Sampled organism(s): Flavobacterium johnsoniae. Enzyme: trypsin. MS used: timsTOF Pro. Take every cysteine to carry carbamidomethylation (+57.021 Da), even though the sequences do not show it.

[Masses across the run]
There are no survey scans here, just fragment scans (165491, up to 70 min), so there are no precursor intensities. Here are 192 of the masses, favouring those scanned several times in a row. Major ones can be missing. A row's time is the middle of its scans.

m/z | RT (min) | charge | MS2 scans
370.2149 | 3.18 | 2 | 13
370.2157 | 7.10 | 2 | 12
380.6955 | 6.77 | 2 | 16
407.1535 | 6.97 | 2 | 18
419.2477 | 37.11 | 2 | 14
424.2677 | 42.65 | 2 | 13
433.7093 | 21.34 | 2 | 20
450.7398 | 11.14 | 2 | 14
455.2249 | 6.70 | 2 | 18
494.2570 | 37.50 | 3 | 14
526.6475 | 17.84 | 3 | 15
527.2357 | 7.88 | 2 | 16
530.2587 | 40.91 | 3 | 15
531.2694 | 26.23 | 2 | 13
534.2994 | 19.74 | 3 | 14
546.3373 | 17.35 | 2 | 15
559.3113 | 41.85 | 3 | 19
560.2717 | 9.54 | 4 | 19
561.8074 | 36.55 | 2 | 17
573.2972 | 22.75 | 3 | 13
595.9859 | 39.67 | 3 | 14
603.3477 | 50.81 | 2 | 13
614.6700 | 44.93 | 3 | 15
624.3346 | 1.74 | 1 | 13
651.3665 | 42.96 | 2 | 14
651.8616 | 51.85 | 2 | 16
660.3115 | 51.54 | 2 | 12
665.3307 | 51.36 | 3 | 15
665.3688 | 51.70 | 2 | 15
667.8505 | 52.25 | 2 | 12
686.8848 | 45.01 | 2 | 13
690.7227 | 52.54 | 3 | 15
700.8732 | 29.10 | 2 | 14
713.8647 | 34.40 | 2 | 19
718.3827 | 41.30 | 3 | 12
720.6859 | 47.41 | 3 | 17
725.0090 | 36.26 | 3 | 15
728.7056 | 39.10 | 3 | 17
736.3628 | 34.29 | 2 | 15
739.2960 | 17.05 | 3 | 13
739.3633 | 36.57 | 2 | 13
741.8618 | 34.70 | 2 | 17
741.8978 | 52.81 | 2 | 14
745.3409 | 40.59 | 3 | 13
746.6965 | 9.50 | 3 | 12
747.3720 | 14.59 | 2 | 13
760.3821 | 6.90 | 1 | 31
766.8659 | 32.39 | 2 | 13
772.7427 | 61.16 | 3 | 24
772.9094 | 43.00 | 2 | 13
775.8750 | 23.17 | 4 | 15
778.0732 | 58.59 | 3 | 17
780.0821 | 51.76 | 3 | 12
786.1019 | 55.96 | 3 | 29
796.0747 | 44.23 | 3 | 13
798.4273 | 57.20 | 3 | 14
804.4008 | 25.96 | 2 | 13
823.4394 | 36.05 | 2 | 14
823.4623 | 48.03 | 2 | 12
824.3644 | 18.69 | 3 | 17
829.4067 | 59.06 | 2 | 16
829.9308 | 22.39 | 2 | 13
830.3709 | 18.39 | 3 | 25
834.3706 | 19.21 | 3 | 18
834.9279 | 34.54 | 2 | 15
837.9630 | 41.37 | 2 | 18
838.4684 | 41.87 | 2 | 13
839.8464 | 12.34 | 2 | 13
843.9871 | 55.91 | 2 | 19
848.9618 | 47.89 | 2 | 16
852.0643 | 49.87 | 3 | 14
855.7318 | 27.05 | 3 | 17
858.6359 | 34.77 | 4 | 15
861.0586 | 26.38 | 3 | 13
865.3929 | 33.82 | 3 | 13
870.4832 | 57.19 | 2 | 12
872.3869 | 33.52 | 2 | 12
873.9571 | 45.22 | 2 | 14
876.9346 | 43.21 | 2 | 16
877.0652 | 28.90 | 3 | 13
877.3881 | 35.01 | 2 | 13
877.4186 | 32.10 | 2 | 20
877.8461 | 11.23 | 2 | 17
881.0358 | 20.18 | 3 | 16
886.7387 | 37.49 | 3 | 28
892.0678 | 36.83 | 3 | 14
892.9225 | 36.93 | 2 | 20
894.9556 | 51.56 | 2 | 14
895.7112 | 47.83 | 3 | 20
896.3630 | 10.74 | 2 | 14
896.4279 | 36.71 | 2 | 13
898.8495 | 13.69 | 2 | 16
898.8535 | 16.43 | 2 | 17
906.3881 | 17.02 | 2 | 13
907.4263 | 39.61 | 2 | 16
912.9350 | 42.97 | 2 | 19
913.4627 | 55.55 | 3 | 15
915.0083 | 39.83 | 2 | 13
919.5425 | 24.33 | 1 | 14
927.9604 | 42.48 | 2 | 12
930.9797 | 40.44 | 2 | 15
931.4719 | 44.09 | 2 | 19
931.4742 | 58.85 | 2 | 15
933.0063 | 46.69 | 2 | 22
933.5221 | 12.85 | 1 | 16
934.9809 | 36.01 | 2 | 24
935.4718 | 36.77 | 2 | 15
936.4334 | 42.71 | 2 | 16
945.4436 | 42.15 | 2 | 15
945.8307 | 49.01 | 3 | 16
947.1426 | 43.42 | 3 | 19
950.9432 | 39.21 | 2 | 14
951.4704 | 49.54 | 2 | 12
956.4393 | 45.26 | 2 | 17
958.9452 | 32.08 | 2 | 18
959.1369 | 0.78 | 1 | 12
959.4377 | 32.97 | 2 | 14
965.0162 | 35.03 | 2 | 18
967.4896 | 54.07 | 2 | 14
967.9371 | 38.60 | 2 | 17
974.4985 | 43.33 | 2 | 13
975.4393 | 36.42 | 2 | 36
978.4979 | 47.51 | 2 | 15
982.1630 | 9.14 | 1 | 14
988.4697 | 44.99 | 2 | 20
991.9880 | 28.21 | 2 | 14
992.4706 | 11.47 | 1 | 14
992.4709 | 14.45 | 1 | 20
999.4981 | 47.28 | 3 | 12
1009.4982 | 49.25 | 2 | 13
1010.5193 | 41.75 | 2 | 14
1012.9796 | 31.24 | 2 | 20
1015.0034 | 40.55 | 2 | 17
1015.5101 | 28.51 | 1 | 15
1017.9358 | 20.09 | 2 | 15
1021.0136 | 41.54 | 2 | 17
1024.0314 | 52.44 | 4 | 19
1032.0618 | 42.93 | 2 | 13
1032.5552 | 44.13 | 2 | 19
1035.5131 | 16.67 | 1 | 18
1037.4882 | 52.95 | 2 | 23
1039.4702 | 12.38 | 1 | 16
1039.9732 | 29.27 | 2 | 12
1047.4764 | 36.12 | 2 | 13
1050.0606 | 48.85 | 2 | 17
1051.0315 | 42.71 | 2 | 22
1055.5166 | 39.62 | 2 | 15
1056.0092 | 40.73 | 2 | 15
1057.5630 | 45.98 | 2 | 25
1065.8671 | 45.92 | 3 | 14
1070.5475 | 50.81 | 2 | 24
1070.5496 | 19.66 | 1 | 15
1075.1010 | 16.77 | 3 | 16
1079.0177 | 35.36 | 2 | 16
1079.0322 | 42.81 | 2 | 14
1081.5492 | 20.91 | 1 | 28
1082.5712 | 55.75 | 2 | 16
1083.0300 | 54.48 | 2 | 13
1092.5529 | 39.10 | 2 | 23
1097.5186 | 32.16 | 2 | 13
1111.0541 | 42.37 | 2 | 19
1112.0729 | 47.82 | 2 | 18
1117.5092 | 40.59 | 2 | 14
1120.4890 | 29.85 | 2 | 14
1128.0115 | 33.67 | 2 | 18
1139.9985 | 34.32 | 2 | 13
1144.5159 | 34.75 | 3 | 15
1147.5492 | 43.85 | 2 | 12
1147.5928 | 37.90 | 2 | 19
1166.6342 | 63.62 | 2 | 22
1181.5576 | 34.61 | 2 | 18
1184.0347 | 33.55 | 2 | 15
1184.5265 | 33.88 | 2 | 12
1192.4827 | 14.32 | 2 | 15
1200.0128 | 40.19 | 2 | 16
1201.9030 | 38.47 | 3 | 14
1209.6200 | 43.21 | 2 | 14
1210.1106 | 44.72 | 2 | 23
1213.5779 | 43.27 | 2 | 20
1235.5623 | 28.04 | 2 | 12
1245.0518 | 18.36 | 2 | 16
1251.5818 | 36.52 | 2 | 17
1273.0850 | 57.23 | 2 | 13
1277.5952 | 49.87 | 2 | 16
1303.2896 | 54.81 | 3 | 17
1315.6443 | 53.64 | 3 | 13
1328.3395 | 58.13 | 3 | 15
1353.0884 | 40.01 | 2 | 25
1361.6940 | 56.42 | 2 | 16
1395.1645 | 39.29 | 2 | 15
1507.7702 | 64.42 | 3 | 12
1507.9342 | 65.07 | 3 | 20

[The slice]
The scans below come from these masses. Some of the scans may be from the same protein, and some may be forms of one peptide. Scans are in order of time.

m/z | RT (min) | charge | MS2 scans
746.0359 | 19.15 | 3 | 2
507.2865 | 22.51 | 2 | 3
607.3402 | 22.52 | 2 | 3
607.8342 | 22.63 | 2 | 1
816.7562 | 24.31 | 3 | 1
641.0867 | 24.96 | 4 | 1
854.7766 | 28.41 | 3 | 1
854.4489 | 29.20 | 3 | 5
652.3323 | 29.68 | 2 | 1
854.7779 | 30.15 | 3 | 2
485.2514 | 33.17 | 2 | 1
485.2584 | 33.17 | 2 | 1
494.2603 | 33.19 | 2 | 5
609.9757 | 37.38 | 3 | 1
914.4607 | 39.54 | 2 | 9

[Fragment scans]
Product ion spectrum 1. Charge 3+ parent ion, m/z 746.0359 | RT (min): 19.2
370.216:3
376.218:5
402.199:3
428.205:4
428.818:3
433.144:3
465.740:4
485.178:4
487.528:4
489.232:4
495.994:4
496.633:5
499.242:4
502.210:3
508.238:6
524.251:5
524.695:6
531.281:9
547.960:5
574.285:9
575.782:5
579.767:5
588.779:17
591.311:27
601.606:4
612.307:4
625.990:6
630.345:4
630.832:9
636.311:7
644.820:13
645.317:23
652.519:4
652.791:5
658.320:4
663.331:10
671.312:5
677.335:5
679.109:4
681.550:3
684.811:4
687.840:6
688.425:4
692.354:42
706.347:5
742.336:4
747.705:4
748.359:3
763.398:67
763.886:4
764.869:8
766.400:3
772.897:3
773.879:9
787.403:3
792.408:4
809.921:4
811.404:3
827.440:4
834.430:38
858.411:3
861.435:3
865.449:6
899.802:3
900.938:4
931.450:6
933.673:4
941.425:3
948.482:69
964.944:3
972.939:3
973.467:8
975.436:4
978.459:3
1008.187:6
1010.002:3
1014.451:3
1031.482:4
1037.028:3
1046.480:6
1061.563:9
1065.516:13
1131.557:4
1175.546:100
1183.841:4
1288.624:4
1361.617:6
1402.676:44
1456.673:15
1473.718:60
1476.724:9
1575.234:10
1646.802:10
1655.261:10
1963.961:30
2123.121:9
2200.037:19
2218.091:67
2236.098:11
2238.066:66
Candidate: SGQYARPTDAQINAATSQTQK (confidence 0.99)
From: TonB-dependent receptor, plug (Fjoh_1490, A5FJU2)
Fragment matches: 376.218 -> y3; 591.311 -> y5; 692.354 -> y6; 763.398 -> y7; 834.430 -> y8; 948.482 -> y9; 1061.563 -> y10; 531.281 -> y10(2+); 630.832 -> y12(2+); 1476.724 -> y14; 787.403 -> y15(2+); 865.449 -> y16(2+); 1963.961 -> y18; 663.331 -> b6; 861.435 -> b8; 524.251 -> b10(2+); 1175.546 -> b11; 1288.624 -> b12; 644.820 -> b12(2+); 1402.676 -> b13; 1473.718 -> b14; 574.285 -> y5-17; 931.450 -> y9-17; 465.740 -> y9-18(2+); 645.317 -> b6-18; 579.767 -> b11-17(2+); 636.311 -> b12-17(2+); 1456.673 -> b14-17; 763.886 -> b15-18(2+); 858.411 -> b17-17(2+); 972.939 -> b19-17(2+); 2236.098 -> prec

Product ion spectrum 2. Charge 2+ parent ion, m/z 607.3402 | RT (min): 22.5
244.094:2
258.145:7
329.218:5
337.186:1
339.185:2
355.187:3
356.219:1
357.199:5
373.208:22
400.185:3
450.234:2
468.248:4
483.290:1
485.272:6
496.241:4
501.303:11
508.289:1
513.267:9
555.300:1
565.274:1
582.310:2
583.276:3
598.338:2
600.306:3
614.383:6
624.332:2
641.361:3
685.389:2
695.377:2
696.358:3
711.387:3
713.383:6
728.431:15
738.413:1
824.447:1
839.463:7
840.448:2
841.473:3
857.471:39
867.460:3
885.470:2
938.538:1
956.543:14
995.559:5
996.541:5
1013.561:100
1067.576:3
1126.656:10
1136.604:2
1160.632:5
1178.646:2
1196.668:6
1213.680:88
Candidate: SIGVENLKPEK (confidence 0.99)
From: TonB-dependent receptor, plug (Fjoh_1490, A5FJU2)
Fragment matches: 373.208 -> y3; 501.303 -> y4; 614.383 -> y5; 728.431 -> y6; 857.471 -> y7; 956.543 -> y8; 1013.561 -> y9; 1126.656 -> y10; 258.145 -> b3; 600.306 -> b6; 713.383 -> b7; 841.473 -> b8; 938.538 -> b9; 1067.576 -> b10; 483.290 -> y4-18; 839.463 -> y7-18; 840.448 -> y7-17; 995.559 -> y9-18; 996.541 -> y9-17; 468.248 -> b5-18; 583.276 -> b6-17; 695.377 -> b7-18; 696.358 -> b7-17; 824.447 -> b8-17; 685.389 -> a7; 598.338 -> prec-18(2+); 1213.680 -> prec; 244.094 -> internal EN; 400.185 -> internal GVEN; 485.272 -> internal ENLK

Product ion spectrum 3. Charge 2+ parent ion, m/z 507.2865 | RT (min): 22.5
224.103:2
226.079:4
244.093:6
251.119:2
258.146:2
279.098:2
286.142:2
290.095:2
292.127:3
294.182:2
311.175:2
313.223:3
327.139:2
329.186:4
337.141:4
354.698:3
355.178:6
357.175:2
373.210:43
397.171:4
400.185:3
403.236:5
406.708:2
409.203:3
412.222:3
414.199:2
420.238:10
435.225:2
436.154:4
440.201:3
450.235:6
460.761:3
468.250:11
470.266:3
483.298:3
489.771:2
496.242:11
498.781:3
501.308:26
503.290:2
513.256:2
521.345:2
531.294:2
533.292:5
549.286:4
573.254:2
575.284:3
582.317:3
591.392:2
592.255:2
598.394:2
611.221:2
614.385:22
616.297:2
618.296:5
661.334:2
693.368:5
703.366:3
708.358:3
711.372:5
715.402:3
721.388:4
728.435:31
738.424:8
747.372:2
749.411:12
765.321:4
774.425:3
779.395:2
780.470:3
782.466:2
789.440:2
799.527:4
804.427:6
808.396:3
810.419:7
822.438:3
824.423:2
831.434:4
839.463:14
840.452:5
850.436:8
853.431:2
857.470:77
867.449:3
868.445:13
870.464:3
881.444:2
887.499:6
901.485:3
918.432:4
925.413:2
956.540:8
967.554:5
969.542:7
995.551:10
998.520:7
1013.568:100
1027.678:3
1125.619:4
Against scan 2, the neutral mass is about 200.11 Da lighter. The peaks in common include scan 2's y3, y4, y5, y6, y7 and y8. Moved by the same mass: scan 2's b9 to 738.424 (b7 here), b10 to 867.449 (b8 here).
Candidate: GVENLKPEK (confidence 0.99)
From: TonB-dependent receptor, plug (Fjoh_1490, A5FJU2)
Fragment matches: 373.210 -> y3; 501.308 -> y4; 614.385 -> y5; 728.435 -> y6; 857.470 -> y7; 956.540 -> y8; 286.142 -> b3; 400.185 -> b4; 738.424 -> b7; 867.449 -> b8; 483.298 -> y4-18; 839.463 -> y7-18; 840.452 -> y7-17; 420.238 -> y7-18(2+); 470.266 -> y8-17(2+); 496.242 -> b5-17; 721.388 -> b7-17; 850.436 -> b8-17; 258.146 -> a3; 498.781 -> prec-17(2+); 1013.568 -> prec; 244.093 -> internal EN

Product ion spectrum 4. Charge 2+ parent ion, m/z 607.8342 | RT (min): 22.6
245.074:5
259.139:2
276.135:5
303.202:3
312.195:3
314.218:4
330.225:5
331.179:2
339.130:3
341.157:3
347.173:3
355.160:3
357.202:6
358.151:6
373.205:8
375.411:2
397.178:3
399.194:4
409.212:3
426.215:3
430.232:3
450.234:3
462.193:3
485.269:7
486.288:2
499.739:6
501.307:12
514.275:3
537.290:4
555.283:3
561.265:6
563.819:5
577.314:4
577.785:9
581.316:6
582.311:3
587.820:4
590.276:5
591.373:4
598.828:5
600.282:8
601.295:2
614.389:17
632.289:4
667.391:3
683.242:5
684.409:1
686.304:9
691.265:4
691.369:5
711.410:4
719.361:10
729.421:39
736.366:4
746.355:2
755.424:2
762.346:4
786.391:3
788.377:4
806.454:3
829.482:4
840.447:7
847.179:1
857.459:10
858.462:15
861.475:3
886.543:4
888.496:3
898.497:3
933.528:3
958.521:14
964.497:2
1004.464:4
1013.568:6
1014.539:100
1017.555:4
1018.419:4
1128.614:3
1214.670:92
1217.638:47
Relative to scan 2, the neutral mass is about 0.99 Da heavier. Recurring here: that scan's y3, y4 and y5. Moved by the same mass: scan 2's y6 to 729.421, y7 to 858.462, y9 to 1014.539.
Candidate: SIGVEN(+0.98)LKPEK (confidence 0.99)
From: TonB-dependent receptor, plug (Fjoh_1490, A5FJU2)
Fragment matches: 373.205 -> y3; 501.307 -> y4; 614.389 -> y5; 729.421 -> y6; 858.462 -> y7; 1014.539 -> y9; 711.410 -> y6-18; 840.447 -> y7-18; 598.828 -> prec-18(2+); 1214.670 -> prec

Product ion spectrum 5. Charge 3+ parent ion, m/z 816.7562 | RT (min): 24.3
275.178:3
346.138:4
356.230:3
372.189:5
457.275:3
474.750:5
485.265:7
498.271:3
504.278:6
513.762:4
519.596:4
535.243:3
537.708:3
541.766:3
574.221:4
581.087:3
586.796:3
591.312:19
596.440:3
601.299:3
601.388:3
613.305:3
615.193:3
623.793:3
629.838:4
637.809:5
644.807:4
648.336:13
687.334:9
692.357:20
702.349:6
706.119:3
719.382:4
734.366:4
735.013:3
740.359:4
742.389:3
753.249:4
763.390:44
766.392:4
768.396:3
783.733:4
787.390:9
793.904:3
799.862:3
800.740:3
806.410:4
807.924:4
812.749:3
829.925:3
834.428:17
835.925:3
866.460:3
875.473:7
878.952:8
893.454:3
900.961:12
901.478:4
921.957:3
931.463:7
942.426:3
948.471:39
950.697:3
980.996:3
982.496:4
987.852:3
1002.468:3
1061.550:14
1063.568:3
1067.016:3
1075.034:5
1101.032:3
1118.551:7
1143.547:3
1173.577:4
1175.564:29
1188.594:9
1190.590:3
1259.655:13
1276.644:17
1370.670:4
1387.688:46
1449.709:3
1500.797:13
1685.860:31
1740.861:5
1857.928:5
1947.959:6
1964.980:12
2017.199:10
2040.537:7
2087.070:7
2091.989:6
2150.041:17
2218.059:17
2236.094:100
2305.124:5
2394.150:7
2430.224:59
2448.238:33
Compared with scan 1, the neutral mass is about 212.16 Da heavier. Shared peaks include that scan's y5, y6, y7, y8, y9, y10 and y15(2+). Moved by the same mass: that scan's b6 to 875.473 (b8 here), b11 to 1387.688 (b13 here), b12 to 1500.797 (b14 here), b14 to 1685.860 (b16 here).
Candidate: VLSGQYARPTDAQINAATSQTQK (confidence 0.99)
From: TonB-dependent receptor, plug (Fjoh_1490, A5FJU2)
Fragment matches: 504.278 -> y4; 591.312 -> y5; 692.357 -> y6; 763.390 -> y7; 834.428 -> y8; 948.471 -> y9; 474.750 -> y9(2+); 1061.550 -> y10; 787.390 -> y15(2+); 900.961 -> y17(2+); 982.496 -> y18(2+); 1075.034 -> y20(2+); 2236.094 -> y21; 1118.551 -> y21(2+); 783.733 -> y22(3+); 485.265 -> b5; 648.336 -> b6; 719.382 -> b7; 875.473 -> b8; 1188.594 -> b11; 1259.655 -> b12; 1387.688 -> b13; 1500.797 -> b14; 807.924 -> b15(2+); 1685.860 -> b16; 878.952 -> b17(2+); 1857.928 -> b18; 931.463 -> y9-17; 586.796 -> y11-17(2+); 2218.059 -> y21-18; 702.349 -> b7-17; 1370.670 -> b13-17; 742.389 -> b14-17(2+); 457.275 -> a5; 2448.238 -> prec

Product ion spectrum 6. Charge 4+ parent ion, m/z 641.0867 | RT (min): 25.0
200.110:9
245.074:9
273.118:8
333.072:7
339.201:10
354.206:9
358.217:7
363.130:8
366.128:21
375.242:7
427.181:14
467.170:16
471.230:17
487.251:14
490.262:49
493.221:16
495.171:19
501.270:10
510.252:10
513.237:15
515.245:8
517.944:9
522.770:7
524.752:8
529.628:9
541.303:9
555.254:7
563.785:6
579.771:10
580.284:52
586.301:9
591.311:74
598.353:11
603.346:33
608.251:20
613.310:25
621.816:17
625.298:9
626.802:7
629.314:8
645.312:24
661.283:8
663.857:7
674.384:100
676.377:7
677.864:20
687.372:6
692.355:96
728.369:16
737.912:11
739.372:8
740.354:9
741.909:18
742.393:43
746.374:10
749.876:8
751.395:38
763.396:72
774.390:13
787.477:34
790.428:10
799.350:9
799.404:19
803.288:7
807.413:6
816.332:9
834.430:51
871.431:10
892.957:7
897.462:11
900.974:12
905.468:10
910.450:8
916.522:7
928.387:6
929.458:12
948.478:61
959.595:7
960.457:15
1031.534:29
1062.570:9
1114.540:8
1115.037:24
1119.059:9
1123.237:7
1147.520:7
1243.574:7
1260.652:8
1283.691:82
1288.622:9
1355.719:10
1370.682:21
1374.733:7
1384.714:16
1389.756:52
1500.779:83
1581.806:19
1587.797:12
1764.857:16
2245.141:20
Relative to scan 5, this peptide measures about 113.07 Da heavier. The peaks in common include that scan's y5, y6, y7, y8, y9 and y17(2+). Moved by the same mass: that scan's b13 to 1500.779 (b14 here).
Candidate: IVLSGQYARPTDAQINAATSQTQK (confidence 0.90)
From: TonB-dependent receptor, plug (Fjoh_1490, A5FJU2)
Fragment matches: 591.311 -> y5; 692.355 -> y6; 763.396 -> y7; 834.430 -> y8; 948.478 -> y9; 1260.652 -> y12; 900.974 -> y17(2+); 598.353 -> b6; 1500.779 -> b14; 487.251 -> y4-17; 746.374 -> y7-17; 522.770 -> y10-17(2+); 586.301 -> y11-18(2+); 621.816 -> y12-18(2+); 1283.691 -> b12-18; 1355.719 -> b13-17; 677.864 -> b13-18(2+); 742.393 -> b14-17(2+); 273.118 -> internal SGQ
Likely also present: SYDEIALSQQK [z=2] - 366.128 -> b3; 490.262 -> y4; 495.171 -> b4; 603.346 -> y5; 674.384 -> y6; 1031.534 -> y9

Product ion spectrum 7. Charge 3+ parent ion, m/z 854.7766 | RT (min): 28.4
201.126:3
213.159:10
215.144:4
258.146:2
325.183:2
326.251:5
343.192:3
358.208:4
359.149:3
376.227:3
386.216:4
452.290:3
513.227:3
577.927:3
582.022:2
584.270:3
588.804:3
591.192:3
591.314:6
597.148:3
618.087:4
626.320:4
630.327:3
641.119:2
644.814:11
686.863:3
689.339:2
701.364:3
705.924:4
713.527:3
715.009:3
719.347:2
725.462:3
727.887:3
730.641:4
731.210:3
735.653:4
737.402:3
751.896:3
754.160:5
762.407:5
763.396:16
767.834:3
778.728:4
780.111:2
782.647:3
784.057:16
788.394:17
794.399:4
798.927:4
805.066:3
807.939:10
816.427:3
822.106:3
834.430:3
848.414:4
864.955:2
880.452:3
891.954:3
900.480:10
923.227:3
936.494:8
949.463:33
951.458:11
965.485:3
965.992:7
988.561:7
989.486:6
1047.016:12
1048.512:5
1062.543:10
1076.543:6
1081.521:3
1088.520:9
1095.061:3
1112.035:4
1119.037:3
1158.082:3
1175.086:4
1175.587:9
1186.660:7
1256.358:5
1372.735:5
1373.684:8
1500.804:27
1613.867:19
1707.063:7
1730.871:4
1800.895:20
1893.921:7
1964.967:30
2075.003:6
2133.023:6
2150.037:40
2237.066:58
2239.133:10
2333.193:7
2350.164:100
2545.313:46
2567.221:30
Relative to scan 6, the neutral mass is about 0.99 Da heavier. The peaks in common include that scan's b14, y5, y7 and y8. Shifted by that mass: that scan's y9 to 949.463.
Candidate: IVLSGQYARPTDAQIN(+0.98)AATSQTQK (confidence 0.99)
From: TonB-dependent receptor, plug (Fjoh_1490, A5FJU2)
Fragment matches: 591.314 -> y5; 763.396 -> y7; 834.430 -> y8; 949.463 -> y9; 1062.543 -> y10; 1730.871 -> y16; 1964.967 -> y18; 1047.016 -> y19(2+); 2150.037 -> y20; 2237.066 -> y21; 1119.037 -> y21(2+); 2350.164 -> y22; 1175.587 -> y22(2+); 784.057 -> y22(3+); 213.159 -> b2; 988.561 -> b9; 1186.660 -> b11; 1372.735 -> b13; 686.863 -> b13(2+); 1500.804 -> b14; 1613.867 -> b15; 864.955 -> b16(2+); 900.480 -> b17(2+); 258.146 -> y2-17; 358.208 -> y3-18; 816.427 -> y8-18; 2075.003 -> y19-18; 2133.023 -> y20-17; 452.290 -> b5-18; 798.927 -> b15-17(2+); 891.954 -> b17-17(2+); 626.320 -> internal PTDAQI

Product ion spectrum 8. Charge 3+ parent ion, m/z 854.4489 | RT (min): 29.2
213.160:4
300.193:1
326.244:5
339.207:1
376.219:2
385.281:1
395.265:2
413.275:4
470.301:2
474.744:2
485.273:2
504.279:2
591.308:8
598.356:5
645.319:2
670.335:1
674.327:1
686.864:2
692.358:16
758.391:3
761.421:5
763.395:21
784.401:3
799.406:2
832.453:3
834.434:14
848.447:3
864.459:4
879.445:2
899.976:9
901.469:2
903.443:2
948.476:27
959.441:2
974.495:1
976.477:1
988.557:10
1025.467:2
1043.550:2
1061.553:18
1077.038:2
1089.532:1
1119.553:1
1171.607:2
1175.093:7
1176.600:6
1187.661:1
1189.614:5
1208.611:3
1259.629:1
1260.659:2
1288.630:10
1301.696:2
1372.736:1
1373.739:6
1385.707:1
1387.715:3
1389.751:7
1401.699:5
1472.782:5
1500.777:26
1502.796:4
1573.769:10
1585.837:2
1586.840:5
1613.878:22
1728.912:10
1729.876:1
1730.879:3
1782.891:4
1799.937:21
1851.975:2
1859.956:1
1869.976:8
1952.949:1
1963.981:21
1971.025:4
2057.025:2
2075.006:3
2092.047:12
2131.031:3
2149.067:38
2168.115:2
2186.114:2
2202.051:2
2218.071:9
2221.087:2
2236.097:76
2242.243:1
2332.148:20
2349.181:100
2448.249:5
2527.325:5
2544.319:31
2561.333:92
Same neutral mass as scan 6, in a different charge state, but 4 min later. The peaks in common include that scan's b6, b14, y5, y6, y7, y8, y9 and y12.
Candidate: IVLSGQYARPTDAQINAATSQTQK (confidence 0.99)
From: TonB-dependent receptor, plug (Fjoh_1490, A5FJU2)
Fragment matches: 376.219 -> y3; 504.279 -> y4; 591.308 -> y5; 692.358 -> y6; 763.395 -> y7; 834.434 -> y8; 948.476 -> y9; 474.744 -> y9(2+); 1061.553 -> y10; 1189.614 -> y11; 1260.659 -> y12; 1573.769 -> y15; 1729.876 -> y16; 1963.981 -> y18; 2092.047 -> y19; 2149.067 -> y20; 2236.097 -> y21; 2349.181 -> y22; 1175.093 -> y22(2+); 2448.249 -> y23; 213.160 -> b2; 326.244 -> b3; 413.275 -> b4; 470.301 -> b5; 598.356 -> b6; 761.421 -> b7; 832.453 -> b8; 988.557 -> b9; 1301.696 -> b12; 1372.736 -> b13; 686.864 -> b13(2+); 1500.777 -> b14; 1613.878 -> b15; 864.459 -> b16(2+); 899.976 -> b17(2+); 1869.976 -> b18; 1971.025 -> b19; 2186.114 -> b21; 1043.550 -> y10-18; 1171.607 -> y11-18; 1782.891 -> y17-18; 2075.006 -> y19-17; 2131.031 -> y20-18; 2218.071 -> y21-18; 2332.148 -> y22-17; 395.265 -> b4-18; 1851.975 -> b18-18; 2168.115 -> b21-18; 385.281 -> a4; 1472.782 -> a14; 848.447 -> prec-18(3+); 2561.333 -> prec; 300.193 -> internal VLS

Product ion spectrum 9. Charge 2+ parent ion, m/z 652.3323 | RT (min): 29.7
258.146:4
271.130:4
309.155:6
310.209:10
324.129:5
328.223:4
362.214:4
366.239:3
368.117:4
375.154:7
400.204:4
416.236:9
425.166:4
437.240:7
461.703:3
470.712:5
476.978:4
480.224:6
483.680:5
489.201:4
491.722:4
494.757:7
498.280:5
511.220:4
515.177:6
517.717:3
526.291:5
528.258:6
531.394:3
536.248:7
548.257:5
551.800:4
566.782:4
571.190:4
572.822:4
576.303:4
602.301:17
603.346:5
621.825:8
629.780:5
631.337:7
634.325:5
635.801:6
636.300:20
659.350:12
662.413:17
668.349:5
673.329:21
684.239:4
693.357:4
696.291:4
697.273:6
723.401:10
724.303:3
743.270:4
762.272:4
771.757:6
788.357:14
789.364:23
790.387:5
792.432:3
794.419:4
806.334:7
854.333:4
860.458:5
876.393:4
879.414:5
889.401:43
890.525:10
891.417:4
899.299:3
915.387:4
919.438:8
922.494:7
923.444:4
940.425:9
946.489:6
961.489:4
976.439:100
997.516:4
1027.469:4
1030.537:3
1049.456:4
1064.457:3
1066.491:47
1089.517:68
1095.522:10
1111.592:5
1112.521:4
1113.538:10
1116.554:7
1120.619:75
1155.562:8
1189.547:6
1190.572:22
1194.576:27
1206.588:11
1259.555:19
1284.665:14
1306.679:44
Candidate: ITISTDAYYTR (confidence 0.99)
From: TonB-dependent receptor, plug (Fjoh_1490, A5FJU2)
Fragment matches: 602.301 -> y4; 673.329 -> y5; 788.357 -> y6; 889.401 -> y7; 976.439 -> y8; 1089.517 -> y9; 1190.572 -> y10; 328.223 -> b3; 631.337 -> b6; 310.209 -> b3-18; 375.154 -> internal STDA

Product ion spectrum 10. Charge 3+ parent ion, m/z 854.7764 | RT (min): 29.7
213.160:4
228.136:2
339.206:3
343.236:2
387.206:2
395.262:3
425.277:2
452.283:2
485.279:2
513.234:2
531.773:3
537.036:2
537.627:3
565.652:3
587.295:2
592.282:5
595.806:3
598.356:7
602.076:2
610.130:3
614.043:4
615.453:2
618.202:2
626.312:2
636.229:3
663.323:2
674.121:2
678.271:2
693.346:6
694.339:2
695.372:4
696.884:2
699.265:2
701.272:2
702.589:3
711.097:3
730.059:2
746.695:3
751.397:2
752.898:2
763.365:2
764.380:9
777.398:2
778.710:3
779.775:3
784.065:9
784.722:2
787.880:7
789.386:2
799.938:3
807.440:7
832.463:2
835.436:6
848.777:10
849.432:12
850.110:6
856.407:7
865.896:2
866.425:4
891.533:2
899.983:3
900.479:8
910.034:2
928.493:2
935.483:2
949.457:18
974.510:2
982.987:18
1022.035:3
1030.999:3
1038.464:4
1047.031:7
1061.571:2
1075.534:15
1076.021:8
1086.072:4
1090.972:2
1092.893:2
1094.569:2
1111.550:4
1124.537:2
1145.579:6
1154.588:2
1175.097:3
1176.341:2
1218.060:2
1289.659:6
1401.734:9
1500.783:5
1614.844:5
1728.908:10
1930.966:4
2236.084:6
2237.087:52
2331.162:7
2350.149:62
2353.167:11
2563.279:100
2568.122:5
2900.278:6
Same precursor as scan 7. A modification may sit on another residue here, which would move the fragments between the two sites. Shared peaks include that scan's b2, b14, y9, y19(2+), y21, y22 and y22(3+).
Candidate: IVLSGQYARPTDAQINAATSQTQ(+0.98)K (confidence 0.50); alternatively IVLSGQYARPTDAQINAATSQ(+0.98)TQK (confidence 0.45)
From: TonB-dependent receptor, plug (Fjoh_1490, A5FJU2)
Fragment matches for the first candidate: 592.282 -> y5; 693.346 -> y6; 764.380 -> y7; 949.457 -> y9; 531.773 -> y10(2+); 595.806 -> y11(2+); 787.880 -> y15(2+); 982.987 -> y18(2+); 1047.031 -> y19(2+); 1075.534 -> y20(2+); 2237.087 -> y21; 2350.149 -> y22; 784.065 -> y22(3+); 213.160 -> b2; 598.356 -> b6; 832.463 -> b8; 1500.783 -> b14; 807.440 -> b15(2+); 899.983 -> b17(2+); 935.483 -> b18(2+); 587.295 -> y11-17(2+); 395.262 -> b4-18; 452.283 -> b5-18; 848.777 -> prec-18(3+); 513.234 -> internal PTDAQ; 626.312 -> internal PTDAQI

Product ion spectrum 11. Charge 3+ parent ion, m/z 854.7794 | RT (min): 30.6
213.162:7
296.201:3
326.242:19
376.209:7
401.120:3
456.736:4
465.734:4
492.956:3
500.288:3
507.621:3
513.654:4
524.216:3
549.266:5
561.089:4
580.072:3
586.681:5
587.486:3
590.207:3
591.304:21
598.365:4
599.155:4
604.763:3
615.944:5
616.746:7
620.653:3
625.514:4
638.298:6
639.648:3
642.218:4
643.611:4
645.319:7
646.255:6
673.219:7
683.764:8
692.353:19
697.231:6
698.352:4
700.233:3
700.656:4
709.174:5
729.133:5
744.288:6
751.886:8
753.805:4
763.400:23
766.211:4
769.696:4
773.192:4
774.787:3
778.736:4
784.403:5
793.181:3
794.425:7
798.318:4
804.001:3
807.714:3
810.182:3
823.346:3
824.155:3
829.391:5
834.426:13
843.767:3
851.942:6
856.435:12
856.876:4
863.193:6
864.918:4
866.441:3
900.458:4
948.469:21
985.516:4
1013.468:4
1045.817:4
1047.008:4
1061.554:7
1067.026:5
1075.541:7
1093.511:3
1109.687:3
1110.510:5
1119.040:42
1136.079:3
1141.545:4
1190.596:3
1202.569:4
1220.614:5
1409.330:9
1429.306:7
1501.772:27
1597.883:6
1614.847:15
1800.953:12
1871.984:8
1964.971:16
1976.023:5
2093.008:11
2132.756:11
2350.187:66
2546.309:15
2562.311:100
Same precursor as scan 7, but 2 min later. A modification may sit on another residue here, which would move the fragments between the two sites. Recurring here: scan 7's b2, y5, y7, y8, y18, y19(2+), y21(2+) and y22.
Candidate: IVLSGQYARPTDAQ(+0.98)INAATSQTQK (confidence 0.95)
From: TonB-dependent receptor, plug (Fjoh_1490, A5FJU2)
Fragment matches: 591.304 -> y5; 692.353 -> y6; 763.400 -> y7; 834.426 -> y8; 948.469 -> y9; 1061.554 -> y10; 1190.596 -> y11; 1964.971 -> y18; 2093.008 -> y19; 1047.008 -> y19(2+); 1075.541 -> y20(2+); 1119.040 -> y21(2+); 2350.187 -> y22; 213.162 -> b2; 326.242 -> b3; 598.365 -> b6; 1501.772 -> b14; 1614.847 -> b15; 900.458 -> b17(2+); 465.734 -> y9-18(2+); 1067.026 -> y20-17(2+); 1110.510 -> y21-17(2+); 856.435 -> b16-17(2+); 1136.079 -> b22-17(2+); 2562.311 -> prec

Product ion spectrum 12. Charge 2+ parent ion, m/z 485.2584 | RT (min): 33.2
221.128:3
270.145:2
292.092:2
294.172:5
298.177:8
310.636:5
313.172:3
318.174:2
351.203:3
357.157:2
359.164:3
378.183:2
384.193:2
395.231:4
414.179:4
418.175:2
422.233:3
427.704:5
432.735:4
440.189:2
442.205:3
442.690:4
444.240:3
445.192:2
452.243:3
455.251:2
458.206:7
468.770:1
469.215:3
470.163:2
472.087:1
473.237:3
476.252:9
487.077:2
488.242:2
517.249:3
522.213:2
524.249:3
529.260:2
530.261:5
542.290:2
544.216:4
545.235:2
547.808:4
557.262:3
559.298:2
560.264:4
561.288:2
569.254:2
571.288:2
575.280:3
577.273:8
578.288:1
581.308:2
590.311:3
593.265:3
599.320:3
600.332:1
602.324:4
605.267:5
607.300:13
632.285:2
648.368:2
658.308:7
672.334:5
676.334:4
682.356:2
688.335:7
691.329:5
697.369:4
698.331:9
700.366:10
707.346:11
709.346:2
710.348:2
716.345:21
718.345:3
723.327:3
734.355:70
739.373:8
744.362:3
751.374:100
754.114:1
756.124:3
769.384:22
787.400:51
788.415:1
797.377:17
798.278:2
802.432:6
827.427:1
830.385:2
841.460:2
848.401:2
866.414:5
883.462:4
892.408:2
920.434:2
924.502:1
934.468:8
Candidate: S(-18.01)ISTGFTFK (confidence 0.85); alternatively other (confidence 0.15)
From: TonB-dependent receptor, plug (Fjoh_1490, A5FJU2)
Fragment matches: 395.231 -> y3; 542.290 -> y4; 599.320 -> y5; 700.366 -> y6; 787.400 -> y7; 270.145 -> b3; 575.280 -> b6; 676.334 -> b7; 581.308 -> y5-18; 682.356 -> y6-18; 769.384 -> y7-18; 883.462 -> y8-17; 557.262 -> b6-18; 658.308 -> b7-18; 476.252 -> prec-18(2+)

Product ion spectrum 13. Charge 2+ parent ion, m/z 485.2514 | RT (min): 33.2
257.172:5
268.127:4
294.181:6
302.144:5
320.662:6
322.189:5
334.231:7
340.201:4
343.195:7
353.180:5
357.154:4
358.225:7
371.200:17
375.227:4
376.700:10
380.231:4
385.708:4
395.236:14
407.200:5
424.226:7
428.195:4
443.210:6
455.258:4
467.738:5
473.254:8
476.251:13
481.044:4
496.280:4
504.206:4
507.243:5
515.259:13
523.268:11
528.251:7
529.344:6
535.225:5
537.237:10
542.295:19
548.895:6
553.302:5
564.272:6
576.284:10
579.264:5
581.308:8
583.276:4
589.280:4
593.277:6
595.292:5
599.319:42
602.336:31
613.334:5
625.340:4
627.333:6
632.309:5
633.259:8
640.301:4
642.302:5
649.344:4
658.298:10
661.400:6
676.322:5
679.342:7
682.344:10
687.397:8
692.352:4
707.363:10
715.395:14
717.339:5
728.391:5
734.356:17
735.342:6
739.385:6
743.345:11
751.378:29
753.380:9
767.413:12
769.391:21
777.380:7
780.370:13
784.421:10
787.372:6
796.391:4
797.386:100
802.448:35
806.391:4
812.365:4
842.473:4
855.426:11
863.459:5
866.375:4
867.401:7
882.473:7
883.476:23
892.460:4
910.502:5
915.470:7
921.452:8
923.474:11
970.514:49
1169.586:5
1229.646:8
The same precursor as scan 12 and at about the same time. A modification may sit on another residue here, which would move the fragments between the two sites. Recurring here: scan 12's b7, y3, y4 and y5.
Candidate: SIST(-18.01)GFTFK (confidence 0.75); alternatively SIS(-18.01)TGFTFK (confidence 0.15)
From: TonB-dependent receptor, plug (Fjoh_1490, A5FJU2)
Fragment matches for the first candidate: 294.181 -> y2; 395.236 -> y3; 542.295 -> y4; 599.319 -> y5; 682.344 -> y6; 769.391 -> y7; 882.473 -> y8; 676.322 -> b7; 581.308 -> y5-18; 751.378 -> y7-18; 353.180 -> b4-18; 476.251 -> prec-18(2+)

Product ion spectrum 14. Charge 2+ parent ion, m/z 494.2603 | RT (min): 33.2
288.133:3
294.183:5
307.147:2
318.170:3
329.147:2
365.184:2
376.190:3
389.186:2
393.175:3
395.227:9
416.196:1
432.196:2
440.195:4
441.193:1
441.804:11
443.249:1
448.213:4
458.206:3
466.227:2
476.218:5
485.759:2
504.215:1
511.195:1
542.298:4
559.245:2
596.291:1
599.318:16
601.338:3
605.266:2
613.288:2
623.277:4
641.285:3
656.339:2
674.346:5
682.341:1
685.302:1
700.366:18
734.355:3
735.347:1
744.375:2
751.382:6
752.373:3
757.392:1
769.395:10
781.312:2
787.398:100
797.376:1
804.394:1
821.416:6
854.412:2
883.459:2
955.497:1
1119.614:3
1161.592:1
Against scan 12, the neutral mass is about 18.00 Da heavier. Shared peaks include scan 12's y3, y4, y5, y6 and y7.
Candidate: SISTGFTFK (confidence 0.99)
From: TonB-dependent receptor, plug (Fjoh_1490, A5FJU2)
Fragment matches: 294.183 -> y2; 395.227 -> y3; 542.298 -> y4; 599.318 -> y5; 700.366 -> y6; 787.398 -> y7; 769.395 -> y7-18; 883.459 -> y8-17; 393.175 -> internal STGF

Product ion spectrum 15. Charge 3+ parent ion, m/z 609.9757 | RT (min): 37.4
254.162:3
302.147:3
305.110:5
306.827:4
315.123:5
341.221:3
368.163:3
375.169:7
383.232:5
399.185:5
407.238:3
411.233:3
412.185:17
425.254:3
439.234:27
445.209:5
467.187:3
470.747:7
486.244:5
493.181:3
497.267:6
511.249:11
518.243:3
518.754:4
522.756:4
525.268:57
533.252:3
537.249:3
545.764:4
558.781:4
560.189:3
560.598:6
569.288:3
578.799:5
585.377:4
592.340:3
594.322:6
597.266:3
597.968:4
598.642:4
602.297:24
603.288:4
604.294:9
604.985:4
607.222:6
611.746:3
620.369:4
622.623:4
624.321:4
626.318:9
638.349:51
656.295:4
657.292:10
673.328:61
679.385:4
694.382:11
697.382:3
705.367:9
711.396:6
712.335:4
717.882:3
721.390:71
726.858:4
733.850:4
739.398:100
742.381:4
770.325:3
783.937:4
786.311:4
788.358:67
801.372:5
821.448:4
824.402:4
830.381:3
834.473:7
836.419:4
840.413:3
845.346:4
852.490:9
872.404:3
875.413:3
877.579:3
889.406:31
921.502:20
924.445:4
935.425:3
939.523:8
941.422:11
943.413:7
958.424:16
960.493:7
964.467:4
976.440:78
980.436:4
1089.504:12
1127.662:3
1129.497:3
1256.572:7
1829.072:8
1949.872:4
Compared with scan 9, this peptide measures about 524.26 Da heavier. Shared peaks include that scan's y4, y5, y6, y7, y8 and y9. Shifted by that mass: scan 9's b3 to 852.490 (b8 here).
Candidate: IPEANITISTDAYYTR (confidence 0.98)
From: TonB-dependent receptor, plug (Fjoh_1490, A5FJU2)
Fragment matches: 439.234 -> y3; 602.297 -> y4; 673.328 -> y5; 788.358 -> y6; 889.406 -> y7; 445.209 -> y7(2+); 976.440 -> y8; 1089.504 -> y9; 525.268 -> b5; 638.349 -> b6; 739.398 -> b7; 852.490 -> b8; 939.523 -> b9; 656.295 -> y5-17; 958.424 -> y8-18; 721.390 -> b7-18; 834.473 -> b8-18; 921.502 -> b9-18; 604.294 -> prec-17(3+); 412.185 -> internal PEAN; 626.318 -> internal PEANIT

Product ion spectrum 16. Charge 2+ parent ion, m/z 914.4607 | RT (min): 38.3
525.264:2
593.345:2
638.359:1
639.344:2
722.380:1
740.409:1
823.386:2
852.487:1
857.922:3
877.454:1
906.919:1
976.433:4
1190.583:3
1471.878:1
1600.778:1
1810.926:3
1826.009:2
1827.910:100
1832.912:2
The same neutral mass as scan 15, at another charge. The peaks in common include scan 15's b5, b6, b8 and y8.
Candidate: IPEANITISTDAYYTR (confidence 0.90)
From: TonB-dependent receptor, plug (Fjoh_1490, A5FJU2)
Fragment matches: 976.433 -> y8; 1190.583 -> y10; 857.922 -> y15(2+); 525.264 -> b5; 638.359 -> b6; 852.487 -> b8; 1600.778 -> y14-17; 722.380 -> b7-17; 1827.910 -> prec

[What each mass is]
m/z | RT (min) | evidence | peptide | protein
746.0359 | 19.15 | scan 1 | SGQYARPTDAQINAATSQTQK | TonB-dependent receptor, plug (A5FJU2)
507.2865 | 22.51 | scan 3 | GVENLKPEK | TonB-dependent receptor, plug (A5FJU2)
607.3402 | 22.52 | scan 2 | SIGVENLKPEK | TonB-dependent receptor, plug (A5FJU2)
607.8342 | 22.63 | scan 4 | SIGVEN(+0.98)LKPEK | TonB-dependent receptor, plug (A5FJU2)
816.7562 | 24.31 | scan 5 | VLSGQYARPTDAQINAATSQTQK | TonB-dependent receptor, plug (A5FJU2)
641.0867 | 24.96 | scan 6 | IVLSGQYARPTDAQINAATSQTQK | TonB-dependent receptor, plug (A5FJU2)
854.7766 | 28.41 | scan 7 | IVLSGQYARPTDAQIN(+0.98)AATSQTQK | TonB-dependent receptor, plug (A5FJU2)
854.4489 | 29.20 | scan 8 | IVLSGQYARPTDAQINAATSQTQK | TonB-dependent receptor, plug (A5FJU2)
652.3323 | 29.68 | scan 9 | ITISTDAYYTR | TonB-dependent receptor, plug (A5FJU2)
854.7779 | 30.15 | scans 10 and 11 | IVLSGQYARPTDAQ(+0.98)INAATSQTQK | TonB-dependent receptor, plug (A5FJU2)
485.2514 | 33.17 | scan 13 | SIST(-18.01)GFTFK (site uncertain) | TonB-dependent receptor, plug (A5FJU2)
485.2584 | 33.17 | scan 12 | S(-18.01)ISTGFTFK | TonB-dependent receptor, plug (A5FJU2)
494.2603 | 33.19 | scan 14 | SISTGFTFK | TonB-dependent receptor, plug (A5FJU2)
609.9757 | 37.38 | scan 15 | IPEANITISTDAYYTR | TonB-dependent receptor, plug (A5FJU2)
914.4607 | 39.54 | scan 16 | IPEANITISTDAYYTR | TonB-dependent receptor, plug (A5FJU2)

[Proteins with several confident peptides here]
- Scans 1, 2, 3, 4, 5, 6, 7, 8, 9, 10, 11, 12, 13, 14, 15 and 16: 8 peptides of TonB-dependent receptor, plug (Fjoh_1490, A5FJU2). These scans cover residues 650-660, 663-687 and 692-715 of its 948 residues.